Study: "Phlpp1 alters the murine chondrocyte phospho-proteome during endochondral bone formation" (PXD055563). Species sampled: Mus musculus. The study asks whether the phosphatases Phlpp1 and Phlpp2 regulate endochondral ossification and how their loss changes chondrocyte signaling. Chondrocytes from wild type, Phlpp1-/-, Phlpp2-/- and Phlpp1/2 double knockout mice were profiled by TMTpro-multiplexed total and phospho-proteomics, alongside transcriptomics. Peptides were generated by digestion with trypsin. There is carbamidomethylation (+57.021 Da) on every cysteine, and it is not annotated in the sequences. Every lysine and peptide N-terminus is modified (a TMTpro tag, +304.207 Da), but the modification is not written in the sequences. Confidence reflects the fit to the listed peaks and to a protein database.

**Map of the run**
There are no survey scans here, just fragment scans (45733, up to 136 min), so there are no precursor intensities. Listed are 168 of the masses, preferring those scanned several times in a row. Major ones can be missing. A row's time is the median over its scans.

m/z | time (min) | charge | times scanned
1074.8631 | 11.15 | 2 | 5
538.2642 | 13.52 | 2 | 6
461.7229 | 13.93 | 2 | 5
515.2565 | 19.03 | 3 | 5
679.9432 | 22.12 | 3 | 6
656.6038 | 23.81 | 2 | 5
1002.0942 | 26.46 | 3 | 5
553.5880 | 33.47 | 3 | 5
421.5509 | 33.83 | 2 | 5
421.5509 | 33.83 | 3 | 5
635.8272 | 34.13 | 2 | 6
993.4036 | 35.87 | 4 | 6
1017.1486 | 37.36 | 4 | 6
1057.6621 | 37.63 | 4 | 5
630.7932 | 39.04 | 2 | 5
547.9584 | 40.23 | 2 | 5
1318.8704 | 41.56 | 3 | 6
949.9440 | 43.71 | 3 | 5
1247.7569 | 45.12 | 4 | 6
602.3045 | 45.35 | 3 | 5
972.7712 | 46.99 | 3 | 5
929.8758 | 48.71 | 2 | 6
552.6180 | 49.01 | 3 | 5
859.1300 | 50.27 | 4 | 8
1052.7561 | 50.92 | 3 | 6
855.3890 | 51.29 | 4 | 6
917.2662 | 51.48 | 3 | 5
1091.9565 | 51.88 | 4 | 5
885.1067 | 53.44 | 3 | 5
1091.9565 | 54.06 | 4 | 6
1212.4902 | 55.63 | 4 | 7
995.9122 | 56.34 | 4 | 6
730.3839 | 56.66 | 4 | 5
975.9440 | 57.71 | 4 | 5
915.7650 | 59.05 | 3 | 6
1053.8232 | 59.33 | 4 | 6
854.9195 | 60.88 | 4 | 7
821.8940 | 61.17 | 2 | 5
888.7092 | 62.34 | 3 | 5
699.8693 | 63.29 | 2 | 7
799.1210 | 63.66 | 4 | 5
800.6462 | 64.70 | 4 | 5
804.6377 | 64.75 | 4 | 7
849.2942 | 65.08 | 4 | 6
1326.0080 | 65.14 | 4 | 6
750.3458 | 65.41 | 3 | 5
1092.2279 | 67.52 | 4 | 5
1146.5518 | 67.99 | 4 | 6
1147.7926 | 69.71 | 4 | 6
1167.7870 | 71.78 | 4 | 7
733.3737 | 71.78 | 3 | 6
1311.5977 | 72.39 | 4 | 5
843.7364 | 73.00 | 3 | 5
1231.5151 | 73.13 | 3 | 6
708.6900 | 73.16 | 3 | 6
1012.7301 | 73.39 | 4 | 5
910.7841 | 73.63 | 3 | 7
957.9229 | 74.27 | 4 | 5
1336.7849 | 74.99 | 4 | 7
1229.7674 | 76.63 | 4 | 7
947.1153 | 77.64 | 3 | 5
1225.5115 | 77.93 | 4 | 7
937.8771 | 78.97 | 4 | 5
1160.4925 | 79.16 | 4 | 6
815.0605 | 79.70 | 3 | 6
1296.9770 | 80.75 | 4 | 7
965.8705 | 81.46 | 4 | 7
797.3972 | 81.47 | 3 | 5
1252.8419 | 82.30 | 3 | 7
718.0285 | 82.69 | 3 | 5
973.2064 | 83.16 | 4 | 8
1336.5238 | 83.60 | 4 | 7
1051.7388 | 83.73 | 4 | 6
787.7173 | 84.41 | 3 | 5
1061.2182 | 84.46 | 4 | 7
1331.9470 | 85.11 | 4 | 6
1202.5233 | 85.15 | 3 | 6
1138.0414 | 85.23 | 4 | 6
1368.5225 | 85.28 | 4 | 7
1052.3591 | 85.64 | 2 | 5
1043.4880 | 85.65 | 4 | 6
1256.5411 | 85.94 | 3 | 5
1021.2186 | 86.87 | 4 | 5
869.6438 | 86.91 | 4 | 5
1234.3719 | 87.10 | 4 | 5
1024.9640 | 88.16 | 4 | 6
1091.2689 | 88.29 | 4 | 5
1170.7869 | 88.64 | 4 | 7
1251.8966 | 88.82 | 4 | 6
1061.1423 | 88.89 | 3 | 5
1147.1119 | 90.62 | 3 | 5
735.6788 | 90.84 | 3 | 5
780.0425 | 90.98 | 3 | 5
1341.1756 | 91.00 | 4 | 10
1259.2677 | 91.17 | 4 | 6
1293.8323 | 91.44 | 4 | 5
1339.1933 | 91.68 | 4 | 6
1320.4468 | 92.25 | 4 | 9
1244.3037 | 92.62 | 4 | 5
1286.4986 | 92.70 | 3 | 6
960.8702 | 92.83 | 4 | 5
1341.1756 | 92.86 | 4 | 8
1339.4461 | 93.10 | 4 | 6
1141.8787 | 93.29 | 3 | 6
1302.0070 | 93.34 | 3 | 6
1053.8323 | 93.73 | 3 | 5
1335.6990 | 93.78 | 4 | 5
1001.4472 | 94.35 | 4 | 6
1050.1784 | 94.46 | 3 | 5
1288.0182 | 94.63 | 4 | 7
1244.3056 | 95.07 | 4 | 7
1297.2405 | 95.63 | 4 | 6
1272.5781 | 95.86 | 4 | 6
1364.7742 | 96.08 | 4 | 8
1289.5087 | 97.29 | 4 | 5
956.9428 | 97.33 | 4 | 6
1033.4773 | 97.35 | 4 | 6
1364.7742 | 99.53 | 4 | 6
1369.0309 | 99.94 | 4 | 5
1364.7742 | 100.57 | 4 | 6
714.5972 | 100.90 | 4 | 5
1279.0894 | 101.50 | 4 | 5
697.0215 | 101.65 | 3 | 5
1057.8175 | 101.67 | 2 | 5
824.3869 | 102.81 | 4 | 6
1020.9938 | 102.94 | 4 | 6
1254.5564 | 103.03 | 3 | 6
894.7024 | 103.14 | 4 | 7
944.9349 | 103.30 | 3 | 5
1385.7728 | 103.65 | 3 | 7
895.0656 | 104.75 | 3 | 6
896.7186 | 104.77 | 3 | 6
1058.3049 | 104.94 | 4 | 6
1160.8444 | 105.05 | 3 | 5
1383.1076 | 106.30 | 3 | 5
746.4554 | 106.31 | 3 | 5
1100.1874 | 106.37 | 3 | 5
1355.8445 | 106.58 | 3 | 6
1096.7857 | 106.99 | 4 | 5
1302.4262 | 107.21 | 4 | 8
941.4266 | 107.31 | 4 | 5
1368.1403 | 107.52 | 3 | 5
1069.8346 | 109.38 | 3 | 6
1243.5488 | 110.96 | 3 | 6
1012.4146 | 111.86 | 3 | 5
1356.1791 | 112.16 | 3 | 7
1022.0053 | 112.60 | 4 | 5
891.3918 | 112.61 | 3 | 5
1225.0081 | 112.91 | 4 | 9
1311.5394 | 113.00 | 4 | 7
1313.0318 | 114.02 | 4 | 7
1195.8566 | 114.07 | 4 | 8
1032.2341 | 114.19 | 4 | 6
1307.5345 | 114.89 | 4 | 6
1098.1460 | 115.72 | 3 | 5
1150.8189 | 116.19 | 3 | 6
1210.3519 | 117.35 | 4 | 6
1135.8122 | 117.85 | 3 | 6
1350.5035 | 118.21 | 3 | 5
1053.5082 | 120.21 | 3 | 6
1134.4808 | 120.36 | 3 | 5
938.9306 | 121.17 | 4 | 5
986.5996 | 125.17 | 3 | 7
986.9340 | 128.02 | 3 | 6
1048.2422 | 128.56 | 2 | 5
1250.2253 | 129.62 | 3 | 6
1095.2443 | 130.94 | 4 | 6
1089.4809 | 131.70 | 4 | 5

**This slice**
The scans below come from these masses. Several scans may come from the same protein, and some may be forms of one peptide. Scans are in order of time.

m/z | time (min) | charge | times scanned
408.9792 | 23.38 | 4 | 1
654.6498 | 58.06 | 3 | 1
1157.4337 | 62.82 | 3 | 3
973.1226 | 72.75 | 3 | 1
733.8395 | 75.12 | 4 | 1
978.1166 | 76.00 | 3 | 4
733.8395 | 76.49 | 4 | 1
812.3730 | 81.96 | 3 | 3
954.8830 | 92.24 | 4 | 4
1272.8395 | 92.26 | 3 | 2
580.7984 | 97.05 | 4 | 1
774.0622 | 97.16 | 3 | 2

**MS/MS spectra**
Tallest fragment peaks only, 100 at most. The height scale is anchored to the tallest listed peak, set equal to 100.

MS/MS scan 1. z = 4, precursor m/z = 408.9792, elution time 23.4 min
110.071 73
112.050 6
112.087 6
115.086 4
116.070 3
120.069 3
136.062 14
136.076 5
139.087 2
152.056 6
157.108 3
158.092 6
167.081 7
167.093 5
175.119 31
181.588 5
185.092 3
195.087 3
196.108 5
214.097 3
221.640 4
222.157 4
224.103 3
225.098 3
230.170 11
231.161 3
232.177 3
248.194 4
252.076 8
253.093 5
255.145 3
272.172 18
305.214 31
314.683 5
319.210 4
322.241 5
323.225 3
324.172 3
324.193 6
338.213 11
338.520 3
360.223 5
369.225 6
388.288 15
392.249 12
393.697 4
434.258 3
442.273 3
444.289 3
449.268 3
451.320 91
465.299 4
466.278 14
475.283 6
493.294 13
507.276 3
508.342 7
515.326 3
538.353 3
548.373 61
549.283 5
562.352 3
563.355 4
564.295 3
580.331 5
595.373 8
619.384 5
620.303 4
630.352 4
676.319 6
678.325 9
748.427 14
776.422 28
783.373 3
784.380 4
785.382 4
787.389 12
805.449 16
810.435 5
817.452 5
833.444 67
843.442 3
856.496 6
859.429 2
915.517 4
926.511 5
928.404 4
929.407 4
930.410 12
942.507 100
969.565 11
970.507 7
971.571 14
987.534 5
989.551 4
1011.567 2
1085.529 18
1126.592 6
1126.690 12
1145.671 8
Call: RGEEGHDPK (99%)
From: Heterogeneous nuclear ribonucleoprotein A3 (Hnrnpa3, Q8BG05)
Fragment assignments: 942.507 a(6); 451.320 y(1); 110.071 Imm-H; 833.444 b(5); 548.373 y(2); 305.214 whole tag; 776.422 b(4); 1085.529 b(7); 805.449 a(5); 748.427 a(4); 970.507 b(6); 324.193 b(3)^2; 112.087 Imm-R-NH3; 549.283 y(7)-H2O^2; 619.384 a(3); 630.352 b(3)-NH3; 231.161 b(1)^2; 324.172 b(6)^3

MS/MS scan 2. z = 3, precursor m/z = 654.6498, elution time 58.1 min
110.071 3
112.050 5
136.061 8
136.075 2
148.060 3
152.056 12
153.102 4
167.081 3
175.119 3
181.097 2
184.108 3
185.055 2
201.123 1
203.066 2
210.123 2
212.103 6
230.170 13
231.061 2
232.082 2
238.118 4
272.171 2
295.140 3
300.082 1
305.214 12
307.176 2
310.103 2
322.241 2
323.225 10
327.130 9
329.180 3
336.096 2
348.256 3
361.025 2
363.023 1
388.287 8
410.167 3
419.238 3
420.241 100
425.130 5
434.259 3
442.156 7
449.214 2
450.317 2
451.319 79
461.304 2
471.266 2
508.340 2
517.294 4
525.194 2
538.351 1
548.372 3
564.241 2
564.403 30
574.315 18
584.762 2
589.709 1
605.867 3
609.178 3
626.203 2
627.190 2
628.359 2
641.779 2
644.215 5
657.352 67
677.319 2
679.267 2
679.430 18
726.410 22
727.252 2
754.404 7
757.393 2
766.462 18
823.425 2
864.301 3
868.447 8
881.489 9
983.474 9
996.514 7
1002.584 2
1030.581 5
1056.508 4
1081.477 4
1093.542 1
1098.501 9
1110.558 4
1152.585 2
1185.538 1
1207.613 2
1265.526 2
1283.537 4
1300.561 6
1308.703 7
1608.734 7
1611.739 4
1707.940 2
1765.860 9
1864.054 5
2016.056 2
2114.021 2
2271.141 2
Call: DPGT[+79.9663]PNDDSDIK (99%)
From: B-cell CLL/lymphoma 9 protein (Bcl9, Q9D219)
Fragment assignments: 420.241 b(1); 451.319 y(1); 657.352 b(4)-H3PO4; 564.403 y(2); 679.430 y(3); 574.315 b(3); 766.462 y(4); 305.214 whole tag; 1098.501 b(8)-H3PO4; 983.474 b(7)-H3PO4; 327.130 int PND; 881.489 y(5); 868.447 b(6)-H3PO4; 996.514 y(6); 442.156 int PNDD; 754.404 b(5)-H3PO4; 212.103 int PN; 1300.561 b(10)-H3PO4; 644.215 int PNDDSD; 1110.558 y(7); 517.294 b(2); 184.108 int PN-CO; 1207.613 y(8); 203.066 int DS; 231.061 int DD; 336.096 int PGT[+79.9663]; 185.055 int DS-H2O; 1185.538 b(9)-H3PO4

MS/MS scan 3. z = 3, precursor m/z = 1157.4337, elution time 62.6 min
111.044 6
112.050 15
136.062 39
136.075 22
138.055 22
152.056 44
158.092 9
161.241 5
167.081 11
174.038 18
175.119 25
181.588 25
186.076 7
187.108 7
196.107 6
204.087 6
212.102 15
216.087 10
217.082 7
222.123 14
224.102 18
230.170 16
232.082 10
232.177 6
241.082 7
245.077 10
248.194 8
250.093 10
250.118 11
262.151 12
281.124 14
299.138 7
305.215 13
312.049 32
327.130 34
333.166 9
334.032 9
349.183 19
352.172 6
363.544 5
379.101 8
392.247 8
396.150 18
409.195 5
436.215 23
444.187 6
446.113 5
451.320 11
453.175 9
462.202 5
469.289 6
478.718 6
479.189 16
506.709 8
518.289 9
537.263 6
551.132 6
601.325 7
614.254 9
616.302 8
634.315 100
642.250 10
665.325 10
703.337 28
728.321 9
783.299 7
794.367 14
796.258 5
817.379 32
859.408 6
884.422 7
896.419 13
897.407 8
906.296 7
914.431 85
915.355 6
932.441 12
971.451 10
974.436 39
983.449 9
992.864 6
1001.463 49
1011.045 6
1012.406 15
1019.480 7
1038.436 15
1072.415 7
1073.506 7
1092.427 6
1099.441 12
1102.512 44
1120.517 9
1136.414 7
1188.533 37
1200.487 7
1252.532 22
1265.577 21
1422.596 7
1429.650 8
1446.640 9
Call: SGS[+79.9663]M[+15.9949]EEDVDTS[+79.9663]PGGDYYTSPNS[+79.9663]PTSSSR (85%) or SGS[+79.9663]M[+15.9949]EEDVDT[+79.9663]SPGGDYYTSPNS[+79.9663]PTSSSR (10%)
Positional isomers that this scan does not fully resolve.
From: Nuclear factor 1 C-type (Nfic, P70255)
Fragment assignments, taking the likeliest candidate: 634.315 y(6); 914.431 y(9)-H3PO4; 1001.463 y(10)-H3PO4; 1102.512 y(11)-H3PO4; 327.130 int PGGD; 817.379 y(8)-H3PO4; 703.337 y(7)-H3PO4; 175.119 y(1); 436.215 y(4); 136.075 Imm-Y; 1252.532 b(9)-H3PO4; 1265.577 y(12)-H3PO4; 349.183 y(3); 1012.406 y(9); 1038.436 b(7)-H3PO4; 212.102 int PN; 794.367 b(5)-H3PO4; 305.215 whole tag; 262.151 y(2); 1099.441 y(10); 665.325 b(4)-H3PO4; 245.077 int ED; 518.289 b(3)-H3PO4; 158.092 y(1)-NH3; 392.247 b(1); 506.709 y(9)^2; 616.302 y(6)-H2O; 379.101 int PNS[+79.9663]; 217.082 int DT; 783.299 y(7)-H2O; 1072.415 b(7)-CH4SO; 1136.414 b(7); 1200.487 y(11); 352.172 y(7)-H3PO4^2; 537.263 y(5); 915.355 y(8); 409.195 y(8)-H3PO4^2

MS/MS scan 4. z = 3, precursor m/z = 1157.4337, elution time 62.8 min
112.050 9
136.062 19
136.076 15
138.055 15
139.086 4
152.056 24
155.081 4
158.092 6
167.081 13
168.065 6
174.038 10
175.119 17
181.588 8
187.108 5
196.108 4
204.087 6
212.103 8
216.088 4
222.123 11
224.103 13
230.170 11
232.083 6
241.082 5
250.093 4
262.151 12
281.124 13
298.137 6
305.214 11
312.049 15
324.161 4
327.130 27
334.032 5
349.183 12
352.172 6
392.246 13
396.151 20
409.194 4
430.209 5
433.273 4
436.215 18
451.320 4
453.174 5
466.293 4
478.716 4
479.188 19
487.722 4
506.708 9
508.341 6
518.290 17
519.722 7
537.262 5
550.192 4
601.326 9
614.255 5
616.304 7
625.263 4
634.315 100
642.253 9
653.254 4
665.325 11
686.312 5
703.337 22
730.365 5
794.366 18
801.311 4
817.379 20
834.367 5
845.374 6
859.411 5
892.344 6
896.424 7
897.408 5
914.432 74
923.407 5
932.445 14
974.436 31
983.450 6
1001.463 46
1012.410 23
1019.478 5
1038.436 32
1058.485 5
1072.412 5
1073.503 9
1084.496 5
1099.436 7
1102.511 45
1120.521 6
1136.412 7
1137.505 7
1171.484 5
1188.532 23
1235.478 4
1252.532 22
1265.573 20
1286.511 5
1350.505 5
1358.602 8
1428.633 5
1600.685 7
The same precursor as scan 3 and at about the same time. The peaks in common include that scan's y(2), y(3), y(4), y(5), y(6), y(9), y(9)^2 and y(10).
Call: SGS[+79.9663]M[+15.9949]EEDVDTS[+79.9663]PGGDYYTSPNS[+79.9663]PTSSSR (90%) or SGS[+79.9663]M[+15.9949]EEDVDT[+79.9663]SPGGDYYTSPNS[+79.9663]PTSSSR (10%)
Positional isomers that this scan does not fully resolve.
From: Nuclear factor 1 C-type (Nfic, P70255)
Fragment assignments, taking the likeliest candidate: 634.315 y(6); 914.432 y(9)-H3PO4; 1001.463 y(10)-H3PO4; 1102.511 y(11)-H3PO4; 1038.436 b(7)-H3PO4; 327.130 int PGGD; 1012.410 y(9); 703.337 y(7)-H3PO4; 1252.532 b(9)-H3PO4; 1265.573 y(12)-H3PO4; 817.379 y(8)-H3PO4; 436.215 y(4); 794.366 b(5)-H3PO4; 518.290 b(3)-H3PO4; 175.119 y(1); 136.076 Imm-Y; 392.246 b(1); 349.183 y(3); 262.151 y(2); 665.325 b(4)-H3PO4; 305.214 whole tag; 506.708 y(9)^2; 212.103 int PN; 1137.505 b(8)-H3PO4; 1136.412 b(7); 1099.436 y(10); 616.304 y(6)-H2O; 1600.685 y(15)-H3PO4; 352.172 y(7)-H3PO4^2; 892.344 b(5); 158.092 y(1)-NH3; 1286.511 b(9)-CH4SO; 1072.412 b(7)-CH4SO; 1428.633 y(13)-H3PO4; 1350.505 b(9); 923.407 b(6)-H3PO4; 1171.484 b(8)-CH4SO; 537.262 y(5); 801.311 y(7); 409.194 y(8)-H3PO4^2; 155.081 int PG; 1235.478 b(8); 653.254 int PGGDYY

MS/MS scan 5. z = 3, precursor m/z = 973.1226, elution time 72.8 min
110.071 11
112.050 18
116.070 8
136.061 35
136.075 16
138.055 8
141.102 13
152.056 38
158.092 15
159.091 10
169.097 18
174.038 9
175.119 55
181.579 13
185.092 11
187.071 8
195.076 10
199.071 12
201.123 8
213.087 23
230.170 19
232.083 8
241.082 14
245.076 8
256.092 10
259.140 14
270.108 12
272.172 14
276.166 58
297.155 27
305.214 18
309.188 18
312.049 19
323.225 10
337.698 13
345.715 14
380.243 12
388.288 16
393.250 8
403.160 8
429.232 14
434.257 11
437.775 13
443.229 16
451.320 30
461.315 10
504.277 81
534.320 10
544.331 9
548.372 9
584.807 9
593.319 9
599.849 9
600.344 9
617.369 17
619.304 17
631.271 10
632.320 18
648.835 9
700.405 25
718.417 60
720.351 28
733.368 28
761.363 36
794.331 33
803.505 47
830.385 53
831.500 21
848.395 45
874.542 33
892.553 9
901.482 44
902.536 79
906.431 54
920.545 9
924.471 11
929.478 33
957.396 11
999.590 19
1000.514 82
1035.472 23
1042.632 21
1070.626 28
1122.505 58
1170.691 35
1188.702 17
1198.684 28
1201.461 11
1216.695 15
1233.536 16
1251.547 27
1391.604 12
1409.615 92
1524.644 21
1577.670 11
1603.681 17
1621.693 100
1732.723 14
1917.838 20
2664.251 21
Call: RSS[+79.9663]TLAPAQPDGTESEWTDVETR (70%) or RS[+79.9663]STLAPAQPDGTESEWTDVETR (25%)
Positional isomers that this scan does not fully resolve.
From: Kinesin-like protein KIF23 (Kif23, E9Q5G3)
Fragment assignments, taking the likeliest candidate: 1621.693 y(14); 1409.615 y(12); 1000.514 b(6); 504.277 y(4); 902.536 b(6)-H3PO4; 718.417 b(4)-H3PO4; 1122.505 y(9); 276.166 y(2); 175.119 y(1); 906.431 y(7); 901.482 a(5); 929.478 b(5); 720.351 y(6); 1198.684 b(9)-H3PO4; 1070.626 b(8)-H3PO4; 1251.547 y(10); 297.155 int PAQ; 1035.472 y(8); 213.087 int PD; 1524.644 y(13); 831.500 b(5)-H3PO4; 1917.838 y(17); 999.590 b(7)-H3PO4; 305.214 whole tag; 309.188 b(3)-H3PO4^2; 169.097 int AP; 1603.681 y(14)-H2O; 619.304 y(5); 617.369 b(3)-H3PO4; 1233.536 y(10)-H2O; 158.092 y(1)-NH3; 1732.723 y(15)-NH3; 259.140 y(2)-NH3; 141.102 int AP-CO; 1391.604 y(12)-H2O; 270.108 int PDG; 185.092 int PD-CO; 159.091 Imm-W; 461.315 b(1); 584.807 b(8)^2; 648.835 b(9)^2; 599.849 b(9)-H3PO4^2; 403.160 int SEW

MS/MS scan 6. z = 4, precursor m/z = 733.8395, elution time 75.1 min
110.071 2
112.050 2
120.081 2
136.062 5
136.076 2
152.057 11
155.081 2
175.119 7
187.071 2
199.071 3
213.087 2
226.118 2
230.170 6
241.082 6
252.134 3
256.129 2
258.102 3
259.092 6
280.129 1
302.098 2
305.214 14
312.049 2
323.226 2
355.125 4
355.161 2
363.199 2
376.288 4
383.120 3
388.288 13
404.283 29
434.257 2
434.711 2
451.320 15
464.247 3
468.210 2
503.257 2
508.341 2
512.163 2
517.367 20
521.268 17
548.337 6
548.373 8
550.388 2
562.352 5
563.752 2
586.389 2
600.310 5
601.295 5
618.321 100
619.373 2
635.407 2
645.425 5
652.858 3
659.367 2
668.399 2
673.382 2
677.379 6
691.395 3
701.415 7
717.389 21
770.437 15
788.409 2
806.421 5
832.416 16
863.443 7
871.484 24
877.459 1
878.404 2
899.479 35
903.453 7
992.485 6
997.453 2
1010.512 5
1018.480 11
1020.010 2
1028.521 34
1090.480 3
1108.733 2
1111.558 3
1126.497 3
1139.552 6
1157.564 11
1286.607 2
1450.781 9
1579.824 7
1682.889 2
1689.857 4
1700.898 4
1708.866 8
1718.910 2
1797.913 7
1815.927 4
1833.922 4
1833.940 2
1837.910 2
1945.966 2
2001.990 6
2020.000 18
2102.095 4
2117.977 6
Call: VLS[+79.9663]DS[+79.9663]EEEEKDADVPGTSTR (99%)
From: PH-interacting protein (Phip, Q8VDD9)
Fragment assignments: 618.321 y(6); 404.283 b(1); 717.389 y(7); 517.367 b(2); 521.268 y(5); 832.416 y(8); 305.214 whole tag; 1018.480 y(10); 1450.781 y(11); 1708.866 y(13); 1579.824 y(12); 903.453 y(9); 701.415 b(4)-H3PO4; 175.119 y(1); 548.337 int KD; 2117.977 b(13)-H3PO4; 241.082 int EE-H2O; 677.379 int EKD; 259.092 int EE; 601.295 y(6)-NH3; 562.352 int EK; 600.310 y(6)-H2O; 806.421 int EEKD; 376.288 a(1); 1126.497 b(7)-H3PO4; 464.247 y(4); 252.134 y(5)-H2O^2; 691.395 int EEK; 1837.910 y(14); 586.389 b(3)-H3PO4; 256.129 int PGT; 659.367 int EKD-H2O; 363.199 y(3); 155.081 int PG; 997.453 b(6)-H3PO4; 187.071 int DA; 302.098 int DAD; 503.257 y(5)-H2O; 619.373 int KDA; 673.382 int EEK-H2O

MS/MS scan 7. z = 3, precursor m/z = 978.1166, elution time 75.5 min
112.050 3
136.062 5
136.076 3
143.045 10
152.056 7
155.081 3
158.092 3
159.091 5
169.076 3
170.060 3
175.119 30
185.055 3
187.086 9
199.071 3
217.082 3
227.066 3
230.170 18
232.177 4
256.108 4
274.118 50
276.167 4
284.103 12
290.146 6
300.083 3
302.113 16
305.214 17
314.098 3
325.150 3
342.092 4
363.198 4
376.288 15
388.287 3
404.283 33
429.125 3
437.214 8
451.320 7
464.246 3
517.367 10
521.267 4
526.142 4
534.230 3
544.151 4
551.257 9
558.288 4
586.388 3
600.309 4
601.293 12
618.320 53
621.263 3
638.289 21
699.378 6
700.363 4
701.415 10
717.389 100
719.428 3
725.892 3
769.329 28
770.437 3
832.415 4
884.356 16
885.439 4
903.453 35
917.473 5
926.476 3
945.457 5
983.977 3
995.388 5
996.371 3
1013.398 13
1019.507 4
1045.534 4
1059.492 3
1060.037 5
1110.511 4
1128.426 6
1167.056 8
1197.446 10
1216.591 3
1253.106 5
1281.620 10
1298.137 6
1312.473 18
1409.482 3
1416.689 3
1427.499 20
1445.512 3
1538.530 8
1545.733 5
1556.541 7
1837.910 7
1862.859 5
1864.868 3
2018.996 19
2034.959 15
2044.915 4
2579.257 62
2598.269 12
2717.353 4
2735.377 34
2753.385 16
Same neutral mass as scan 6, in a different charge state and at about the same time. Shared peaks include that scan's y(3), y(4), y(5), y(6), y(7), y(8), y(9) and y(14).
Call: VLS[+79.9663]DS[+79.9663]EEEEKDADVPGTSTR (99%)
From: PH-interacting protein (Phip, Q8VDD9)
Fragment assignments: 717.389 y(7); 618.320 y(6); 903.453 y(9); 404.283 b(1); 175.119 y(1); 305.214 whole tag; 376.288 a(1); 601.293 y(6)-NH3; 517.367 b(2); 701.415 b(4)-H3PO4; 1837.910 y(14); 699.378 y(7)-H2O; 945.457 prec-H3PO4^3; 363.198 y(3); 521.267 y(5); 885.439 y(9)-H2O; 276.167 y(2); 832.415 y(8); 700.363 y(7)-NH3; 600.309 y(6)-H2O; 1059.492 b(13)-H3PO4^2; 725.892 y(11)^2; 586.388 b(3)-H3PO4; 158.092 y(1)-NH3; 983.977 y(15)^2; 464.246 y(4)

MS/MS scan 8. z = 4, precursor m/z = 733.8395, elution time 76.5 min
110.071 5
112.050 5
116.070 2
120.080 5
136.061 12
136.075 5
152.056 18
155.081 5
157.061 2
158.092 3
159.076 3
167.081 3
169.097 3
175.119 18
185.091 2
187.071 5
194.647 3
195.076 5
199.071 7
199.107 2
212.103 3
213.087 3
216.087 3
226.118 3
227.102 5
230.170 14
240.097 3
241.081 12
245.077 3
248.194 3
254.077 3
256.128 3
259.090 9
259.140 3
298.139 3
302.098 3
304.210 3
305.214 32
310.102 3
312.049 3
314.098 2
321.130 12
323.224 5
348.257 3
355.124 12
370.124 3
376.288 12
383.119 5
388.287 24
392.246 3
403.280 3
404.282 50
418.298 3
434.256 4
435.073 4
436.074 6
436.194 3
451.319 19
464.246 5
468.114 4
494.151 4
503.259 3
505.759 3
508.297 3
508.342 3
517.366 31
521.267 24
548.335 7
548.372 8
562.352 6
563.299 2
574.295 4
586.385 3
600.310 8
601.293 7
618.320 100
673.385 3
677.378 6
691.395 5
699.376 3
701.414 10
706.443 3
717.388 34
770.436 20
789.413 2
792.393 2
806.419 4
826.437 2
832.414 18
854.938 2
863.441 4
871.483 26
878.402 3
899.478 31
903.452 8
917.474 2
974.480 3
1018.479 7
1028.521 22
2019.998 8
The same precursor as scan 6. Shared peaks include that scan's y(1), y(4), y(5), y(6), y(7), y(8), y(9) and y(10).
Call: VLS[+79.9663]DS[+79.9663]EEEEKDADVPGTSTR (99%)
From: PH-interacting protein (Phip, Q8VDD9)
Fragment assignments: 618.320 y(6); 404.282 b(1); 717.388 y(7); 305.214 whole tag; 517.366 b(2); 521.267 y(5); 832.414 y(8); 175.119 y(1); 376.288 a(1); 241.081 int EE-H2O; 701.414 b(4)-H3PO4; 259.090 int EE; 600.310 y(6)-H2O; 903.452 y(9); 548.335 int KD; 1018.479 y(10); 601.293 y(6)-NH3; 562.352 int EK; 677.378 int EKD; 155.081 int PG; 464.246 y(4); 691.395 int EEK; 187.071 int DA; 806.419 int EEKD; 158.092 y(1)-NH3; 259.140 y(2)-NH3; 256.128 int PGT; 159.076 int GT; 699.376 y(7)-H2O; 302.098 int DAD; 503.259 y(5)-H2O; 673.385 int EEK-H2O; 586.385 b(3)-H3PO4; 854.938 y(13)^2

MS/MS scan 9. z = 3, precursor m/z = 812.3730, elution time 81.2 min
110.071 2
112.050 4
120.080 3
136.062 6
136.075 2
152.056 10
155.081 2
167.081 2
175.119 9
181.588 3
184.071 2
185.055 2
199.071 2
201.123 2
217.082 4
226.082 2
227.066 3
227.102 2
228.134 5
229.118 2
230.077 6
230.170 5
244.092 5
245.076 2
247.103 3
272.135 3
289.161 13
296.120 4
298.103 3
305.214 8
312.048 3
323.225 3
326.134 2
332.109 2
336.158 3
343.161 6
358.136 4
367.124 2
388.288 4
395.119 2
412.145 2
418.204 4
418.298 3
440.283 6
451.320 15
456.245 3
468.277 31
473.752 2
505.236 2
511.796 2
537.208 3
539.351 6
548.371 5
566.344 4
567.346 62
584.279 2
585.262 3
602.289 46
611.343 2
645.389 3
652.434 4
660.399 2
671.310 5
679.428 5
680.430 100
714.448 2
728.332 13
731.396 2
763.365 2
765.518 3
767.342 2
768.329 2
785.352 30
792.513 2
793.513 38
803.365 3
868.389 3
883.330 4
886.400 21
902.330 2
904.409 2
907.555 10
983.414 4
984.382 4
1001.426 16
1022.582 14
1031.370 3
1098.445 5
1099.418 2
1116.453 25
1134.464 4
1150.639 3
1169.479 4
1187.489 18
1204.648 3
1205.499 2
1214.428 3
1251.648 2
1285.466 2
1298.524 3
Call: YVLLNDQADDTGGS[+79.9663]PSENR (99%)
From: DCC-interacting protein 13-beta (Appl2, Q8K3G9)
Fragment assignments: 680.430 b(3); 567.346 b(2); 602.289 y(5); 793.513 b(4); 468.277 b(1); 785.352 y(8)-H3PO4; 1116.453 y(11)-H3PO4; 886.400 y(9)-H3PO4; 1187.489 y(12)-H3PO4; 1001.426 y(10)-H3PO4; 1022.582 b(6); 728.332 y(7)-H3PO4; 289.161 y(2); 907.555 b(5); 175.119 y(1); 305.214 whole tag; 440.283 a(1); 343.161 int LND; 539.351 a(2); 230.077 int ND; 671.310 y(6)-H3PO4; 244.092 int DQ; 228.134 int LN; 652.434 a(3); 418.204 y(3); 358.136 int NDQ; 217.082 int DT; 883.330 y(8); 984.382 y(9); 272.135 y(2)-NH3; 336.158 y(6)-H3PO4^2; 765.518 a(4); 585.262 y(5)-NH3; 1150.639 b(7); 1214.428 y(11); 1204.648 b(8)-NH3; 456.245 int LLND; 505.236 y(4); 199.071 int DT-H2O; 332.109 int DDT; 584.279 y(5)-H2O; 136.075 Imm-Y; 1285.466 y(12)

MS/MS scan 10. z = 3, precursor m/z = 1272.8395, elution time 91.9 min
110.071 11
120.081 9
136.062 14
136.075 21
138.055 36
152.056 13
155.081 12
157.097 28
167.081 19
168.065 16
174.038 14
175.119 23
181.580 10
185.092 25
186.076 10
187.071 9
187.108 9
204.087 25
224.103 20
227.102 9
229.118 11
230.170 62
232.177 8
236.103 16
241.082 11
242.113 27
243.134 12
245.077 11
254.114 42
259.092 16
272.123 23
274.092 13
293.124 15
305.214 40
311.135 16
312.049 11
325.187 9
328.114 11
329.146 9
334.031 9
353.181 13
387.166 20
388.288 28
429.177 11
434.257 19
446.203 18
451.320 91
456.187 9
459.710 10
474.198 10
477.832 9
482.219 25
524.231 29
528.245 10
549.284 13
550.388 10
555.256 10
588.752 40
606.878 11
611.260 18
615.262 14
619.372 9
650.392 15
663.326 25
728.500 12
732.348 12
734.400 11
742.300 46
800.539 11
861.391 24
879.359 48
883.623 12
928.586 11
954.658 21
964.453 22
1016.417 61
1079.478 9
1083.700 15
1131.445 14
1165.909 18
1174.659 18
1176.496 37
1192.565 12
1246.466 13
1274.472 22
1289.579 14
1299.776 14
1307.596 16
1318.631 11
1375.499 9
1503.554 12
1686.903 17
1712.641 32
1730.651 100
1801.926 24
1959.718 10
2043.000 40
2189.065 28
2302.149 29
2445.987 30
Call: EDNS[+79.9663]EGEEILEEVGGDPEEEDDHHMEFCR (99%)
From: Chromodomain-helicase-DNA-binding protein 4 (Chd4, Q6PDQ2)
Fragment assignments: 1730.651 y(13); 1016.417 y(7); 879.359 y(6); 742.300 y(5); 305.214 whole tag; 1176.496 b(8)-H3PO4; 1712.641 y(13)-H2O; 482.219 y(3); 663.326 b(3); 861.391 b(5)-H3PO4; 175.119 y(1); 1274.472 b(8); 434.257 b(1); 611.260 y(4); 1289.579 b(9)-H3PO4; 1131.445 y(8); 549.284 b(2); 1246.466 y(9); 732.348 b(4)-H3PO4; 110.071 Imm-H; 1959.718 y(16); 120.081 Imm-F; 329.146 int VGGD

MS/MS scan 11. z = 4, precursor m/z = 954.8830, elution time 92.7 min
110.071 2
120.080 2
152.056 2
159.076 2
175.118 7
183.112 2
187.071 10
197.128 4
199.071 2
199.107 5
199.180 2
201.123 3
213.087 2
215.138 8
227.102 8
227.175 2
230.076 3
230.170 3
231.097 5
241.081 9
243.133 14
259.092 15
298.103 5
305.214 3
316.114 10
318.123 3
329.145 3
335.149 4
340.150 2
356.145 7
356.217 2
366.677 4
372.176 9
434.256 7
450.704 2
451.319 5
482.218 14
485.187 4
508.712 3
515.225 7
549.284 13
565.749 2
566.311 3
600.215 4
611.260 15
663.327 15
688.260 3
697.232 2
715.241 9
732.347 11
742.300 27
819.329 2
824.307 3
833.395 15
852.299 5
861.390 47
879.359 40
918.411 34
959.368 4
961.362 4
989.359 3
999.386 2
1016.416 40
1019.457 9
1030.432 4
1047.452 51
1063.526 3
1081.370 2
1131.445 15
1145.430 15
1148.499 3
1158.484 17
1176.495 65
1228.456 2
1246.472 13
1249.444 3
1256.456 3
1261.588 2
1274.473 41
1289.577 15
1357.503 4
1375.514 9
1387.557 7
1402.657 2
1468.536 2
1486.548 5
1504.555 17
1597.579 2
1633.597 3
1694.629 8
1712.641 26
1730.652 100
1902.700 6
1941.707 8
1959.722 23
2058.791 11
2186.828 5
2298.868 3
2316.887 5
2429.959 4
Same neutral mass as scan 10, in a different charge state. Shared peaks include that scan's y(4), y(5), y(6), y(7), y(8), y(9), y(13) and y(16).
Call: EDNS[+79.9663]EGEEILEEVGGDPEEEDDHHMEFCR (99%)
From: Chromodomain-helicase-DNA-binding protein 4 (Chd4, Q6PDQ2)
Fragment assignments: 1730.652 y(13); 1176.495 b(8)-H3PO4; 1047.452 b(7)-H3PO4; 861.390 b(5)-H3PO4; 1274.473 b(8); 879.359 y(6); 1016.416 y(7); 918.411 b(6)-H3PO4; 742.300 y(5); 1712.641 y(13)-H2O; 1959.722 y(16); 1504.555 y(11); 663.327 b(3); 1131.445 y(8); 1289.577 b(9)-H3PO4; 611.260 y(4); 259.092 int EE; 1145.430 b(7); 482.218 y(3); 243.133 int EI; 549.284 b(2); 1246.472 y(9); 2058.791 y(17); 732.347 b(4)-H3PO4; 187.071 int EG; 316.114 int EGE; 1375.514 y(10); 715.241 int PEEEDD; 372.176 int EEI; 241.081 int EE-H2O; 215.138 int EI-CO; 227.102 int PE; 1941.707 y(16)-H2O; 175.118 y(1); 1387.557 b(9); 356.145 int PEE; 434.256 b(1); 1902.700 y(15); 1486.548 y(11)-H2O; 231.097 int EE-CO; 298.103 int EGE-H2O; 199.107 int PE-CO; 2316.887 y(19); 335.149 y(2); 600.215 int PEEED; 485.187 int PEEE; 1357.503 y(10)-H2O; 2429.959 y(20); 959.368 b(5); 230.076 int DN; 1633.597 y(12); 305.214 whole tag; 688.260 y(10)^2; 508.712 y(7)^2; 329.145 int VGGD; 2298.868 y(19)-H2O; 318.123 y(2)-NH3; 1256.456 b(8)-H2O; 110.071 Imm-H; 1228.456 y(9)-H2O; 199.180 int IL-CO; 356.217 int EIL; 227.175 int IL; 213.087 int DP; 999.386 y(7)-NH3; 120.080 Imm-F; 159.076 int EG-CO; 1402.657 b(10)-H3PO4

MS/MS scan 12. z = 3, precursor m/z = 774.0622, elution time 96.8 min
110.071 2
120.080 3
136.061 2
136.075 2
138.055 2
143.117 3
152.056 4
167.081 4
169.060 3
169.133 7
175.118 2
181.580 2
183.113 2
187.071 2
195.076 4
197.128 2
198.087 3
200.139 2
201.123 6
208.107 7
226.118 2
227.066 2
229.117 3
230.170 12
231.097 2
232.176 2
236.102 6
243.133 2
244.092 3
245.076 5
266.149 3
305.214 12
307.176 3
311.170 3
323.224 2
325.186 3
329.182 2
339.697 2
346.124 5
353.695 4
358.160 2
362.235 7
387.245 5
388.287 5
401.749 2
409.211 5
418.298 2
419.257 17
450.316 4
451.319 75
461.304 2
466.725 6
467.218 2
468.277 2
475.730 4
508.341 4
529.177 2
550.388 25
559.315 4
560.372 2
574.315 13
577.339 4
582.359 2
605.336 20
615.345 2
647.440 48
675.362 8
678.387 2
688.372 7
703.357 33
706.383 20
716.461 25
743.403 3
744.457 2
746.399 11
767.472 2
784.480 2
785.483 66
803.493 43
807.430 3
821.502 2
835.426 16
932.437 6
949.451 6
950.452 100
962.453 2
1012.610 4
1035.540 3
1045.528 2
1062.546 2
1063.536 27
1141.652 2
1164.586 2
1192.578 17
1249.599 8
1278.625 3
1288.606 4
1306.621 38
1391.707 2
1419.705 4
Call: NWTEDIEGGISS[+79.9663]PVK (98%)
From: Nuclear factor 1 C-type (Nfic, P70255)
Fragment assignments: 950.452 b(5); 451.319 y(1); 647.440 y(3); 803.493 y(5)-H3PO4; 1306.621 b(9); 1063.536 b(6); 550.388 y(2); 716.461 y(4)-H3PO4; 605.336 b(2); 706.383 b(3); 1192.578 b(7); 419.257 b(1); 835.426 b(4); 305.214 whole tag; 1249.599 b(8); 688.372 b(3)-H2O; 169.133 int PV-CO; 201.123 int IS; 932.437 b(5)-H2O; 245.076 int ED; 346.124 int TED; 1419.705 b(10); 1288.606 b(9)-H2O; 577.339 a(2); 244.092 int EGG; 1278.625 a(9); 169.060 int EG-H2O; 229.117 int DI; 1035.540 a(6); 807.430 a(4); 1391.707 a(10); 231.097 int TE; 243.133 int IE; 358.160 int EDI; 1164.586 a(7); 197.128 int PV; 227.066 int ED-H2O; 187.071 int EG; 1045.528 b(6)-H2O; 183.113 int IS-H2O; 678.387 a(3)

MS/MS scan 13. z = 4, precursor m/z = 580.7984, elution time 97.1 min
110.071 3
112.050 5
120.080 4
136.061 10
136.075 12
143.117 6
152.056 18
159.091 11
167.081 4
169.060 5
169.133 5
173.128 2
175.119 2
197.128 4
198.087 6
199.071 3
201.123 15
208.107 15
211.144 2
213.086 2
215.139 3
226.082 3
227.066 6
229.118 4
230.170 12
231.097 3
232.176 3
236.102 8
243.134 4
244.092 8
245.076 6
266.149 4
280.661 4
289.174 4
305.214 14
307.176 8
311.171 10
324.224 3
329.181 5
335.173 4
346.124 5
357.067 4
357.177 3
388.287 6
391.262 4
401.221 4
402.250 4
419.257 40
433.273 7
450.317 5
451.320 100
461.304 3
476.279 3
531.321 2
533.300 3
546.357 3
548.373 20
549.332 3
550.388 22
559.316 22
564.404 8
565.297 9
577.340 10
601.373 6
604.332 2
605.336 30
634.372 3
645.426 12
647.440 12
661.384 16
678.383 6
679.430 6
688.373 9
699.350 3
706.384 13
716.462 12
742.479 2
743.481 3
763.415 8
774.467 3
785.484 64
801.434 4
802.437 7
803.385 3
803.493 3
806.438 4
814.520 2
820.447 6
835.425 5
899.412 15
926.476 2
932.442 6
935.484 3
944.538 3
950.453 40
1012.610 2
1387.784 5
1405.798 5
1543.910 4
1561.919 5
The same neutral mass as scan 12, in a different charge state and at about the same time. Recurring here: that scan's b(1), b(2), b(3), b(4), b(5), y(1), y(2) and y(3).
Call: NWTEDIEGGISS[+79.9663]PVK (95%) or NWTEDIEGGIS[+79.9663]SPVK (5%)
Positional isomers that this scan does not fully resolve.
From: Nuclear factor 1 C-type (Nfic, P70255)
Fragment assignments, taking the likeliest candidate: 451.320 y(1); 419.257 b(1); 950.453 b(5); 605.336 b(2); 550.388 y(2); 305.214 whole tag; 706.384 b(3); 647.440 y(3); 716.462 y(4)-H3PO4; 159.091 Imm-W; 577.340 a(2); 688.373 b(3)-H2O; 244.092 int EGG; 932.442 b(5)-H2O; 678.383 a(3); 1387.784 y(11)-H3PO4; 346.124 int TED; 835.425 b(4); 391.262 a(1); 402.250 y(5)-H3PO4^2; 803.493 y(5)-H3PO4; 324.224 y(3)^2; 357.177 int IEGG; 226.082 int EGG-H2O

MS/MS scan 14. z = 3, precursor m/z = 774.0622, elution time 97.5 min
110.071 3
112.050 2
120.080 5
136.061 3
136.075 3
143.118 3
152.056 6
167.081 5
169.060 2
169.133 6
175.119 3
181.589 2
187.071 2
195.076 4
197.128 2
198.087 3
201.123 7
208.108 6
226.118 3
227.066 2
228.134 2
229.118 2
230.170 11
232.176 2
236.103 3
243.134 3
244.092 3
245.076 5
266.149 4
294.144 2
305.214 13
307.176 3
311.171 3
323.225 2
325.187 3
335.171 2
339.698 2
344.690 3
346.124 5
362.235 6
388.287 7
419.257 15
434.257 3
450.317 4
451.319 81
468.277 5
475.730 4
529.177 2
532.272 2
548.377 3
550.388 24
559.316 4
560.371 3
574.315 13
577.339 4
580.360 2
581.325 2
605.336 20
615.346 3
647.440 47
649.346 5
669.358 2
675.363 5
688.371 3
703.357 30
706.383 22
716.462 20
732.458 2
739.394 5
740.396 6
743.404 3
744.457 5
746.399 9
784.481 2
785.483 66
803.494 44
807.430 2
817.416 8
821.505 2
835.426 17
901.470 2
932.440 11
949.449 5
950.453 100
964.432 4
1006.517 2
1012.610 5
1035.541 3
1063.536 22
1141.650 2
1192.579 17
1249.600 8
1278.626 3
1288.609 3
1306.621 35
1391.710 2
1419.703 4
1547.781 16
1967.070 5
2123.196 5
The same precursor as scan 12. Shared peaks include scan 12's b(6), b(7), b(8), b(9), b(10), y(1), y(2) and y(3).
Call: NWTEDIEGGISS[+79.9663]PVK (98%)
From: Nuclear factor 1 C-type (Nfic, P70255)
Fragment assignments: 950.453 b(5); 451.319 y(1); 647.440 y(3); 803.494 y(5)-H3PO4; 1306.621 b(9); 550.388 y(2); 1063.536 b(6); 706.383 b(3); 605.336 b(2); 716.462 y(4)-H3PO4; 835.426 b(4); 1192.579 b(7); 419.257 b(1); 305.214 whole tag; 932.440 b(5)-H2O; 817.416 b(4)-H2O; 1249.600 b(8); 201.123 int IS; 169.133 int PV-CO; 346.124 int TED; 245.076 int ED; 577.339 a(2); 1419.703 b(10); 244.092 int EGG; 1288.609 b(9)-H2O; 1278.626 a(9); 688.371 b(3)-H2O; 1035.541 a(6); 243.134 int IE; 197.128 int PV; 229.118 int DI; 901.470 y(5); 227.066 int ED-H2O; 187.071 int EG; 807.430 a(4); 1391.710 a(10); 169.060 int EG-H2O; 228.134 int GGI

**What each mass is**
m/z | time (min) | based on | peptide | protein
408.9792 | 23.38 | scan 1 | RGEEGHDPK | Hnrnpa3
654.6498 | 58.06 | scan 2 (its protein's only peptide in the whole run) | DPGT[+79.9663]PNDDSDIK | Bcl9 (rests on one peptide)
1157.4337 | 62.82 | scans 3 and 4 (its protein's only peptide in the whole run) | SGS[+79.9663]M[+15.9949]EEDVDTS[+79.9663]PGGDYYTSPNS[+79.9663]PTSSSR (site uncertain) | Nfic (rests on one peptide)
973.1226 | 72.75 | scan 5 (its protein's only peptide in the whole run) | RSS[+79.9663]TLAPAQPDGTESEWTDVETR (site uncertain) | Kif23 (rests on one peptide)
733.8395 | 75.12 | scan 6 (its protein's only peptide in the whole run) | VLS[+79.9663]DS[+79.9663]EEEEKDADVPGTSTR | Phip (rests on one peptide)
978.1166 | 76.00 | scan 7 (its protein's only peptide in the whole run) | VLS[+79.9663]DS[+79.9663]EEEEKDADVPGTSTR | Phip (rests on one peptide)
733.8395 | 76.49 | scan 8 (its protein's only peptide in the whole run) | VLS[+79.9663]DS[+79.9663]EEEEKDADVPGTSTR | Phip (rests on one peptide)
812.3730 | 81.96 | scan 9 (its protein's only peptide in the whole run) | YVLLNDQADDTGGS[+79.9663]PSENR | Appl2 (rests on one peptide)
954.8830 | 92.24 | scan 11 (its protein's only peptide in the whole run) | EDNS[+79.9663]EGEEILEEVGGDPEEEDDHHMEFCR | Chd4 (rests on one peptide)
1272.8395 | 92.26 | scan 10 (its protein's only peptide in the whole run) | EDNS[+79.9663]EGEEILEEVGGDPEEEDDHHMEFCR | Chd4 (rests on one peptide)
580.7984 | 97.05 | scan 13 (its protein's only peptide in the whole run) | NWTEDIEGGISS[+79.9663]PVK (site uncertain) | Nfic (rests on one peptide)
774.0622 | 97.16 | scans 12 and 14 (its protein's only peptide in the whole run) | NWTEDIEGGISS[+79.9663]PVK | Nfic (rests on one peptide)

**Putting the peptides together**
- Scans 3, 4, 12, 13 and 14: 2 peptides of Nuclear factor 1 C-type (Nfic, P70255). These scans cover residues 284-326 of its 439 residues.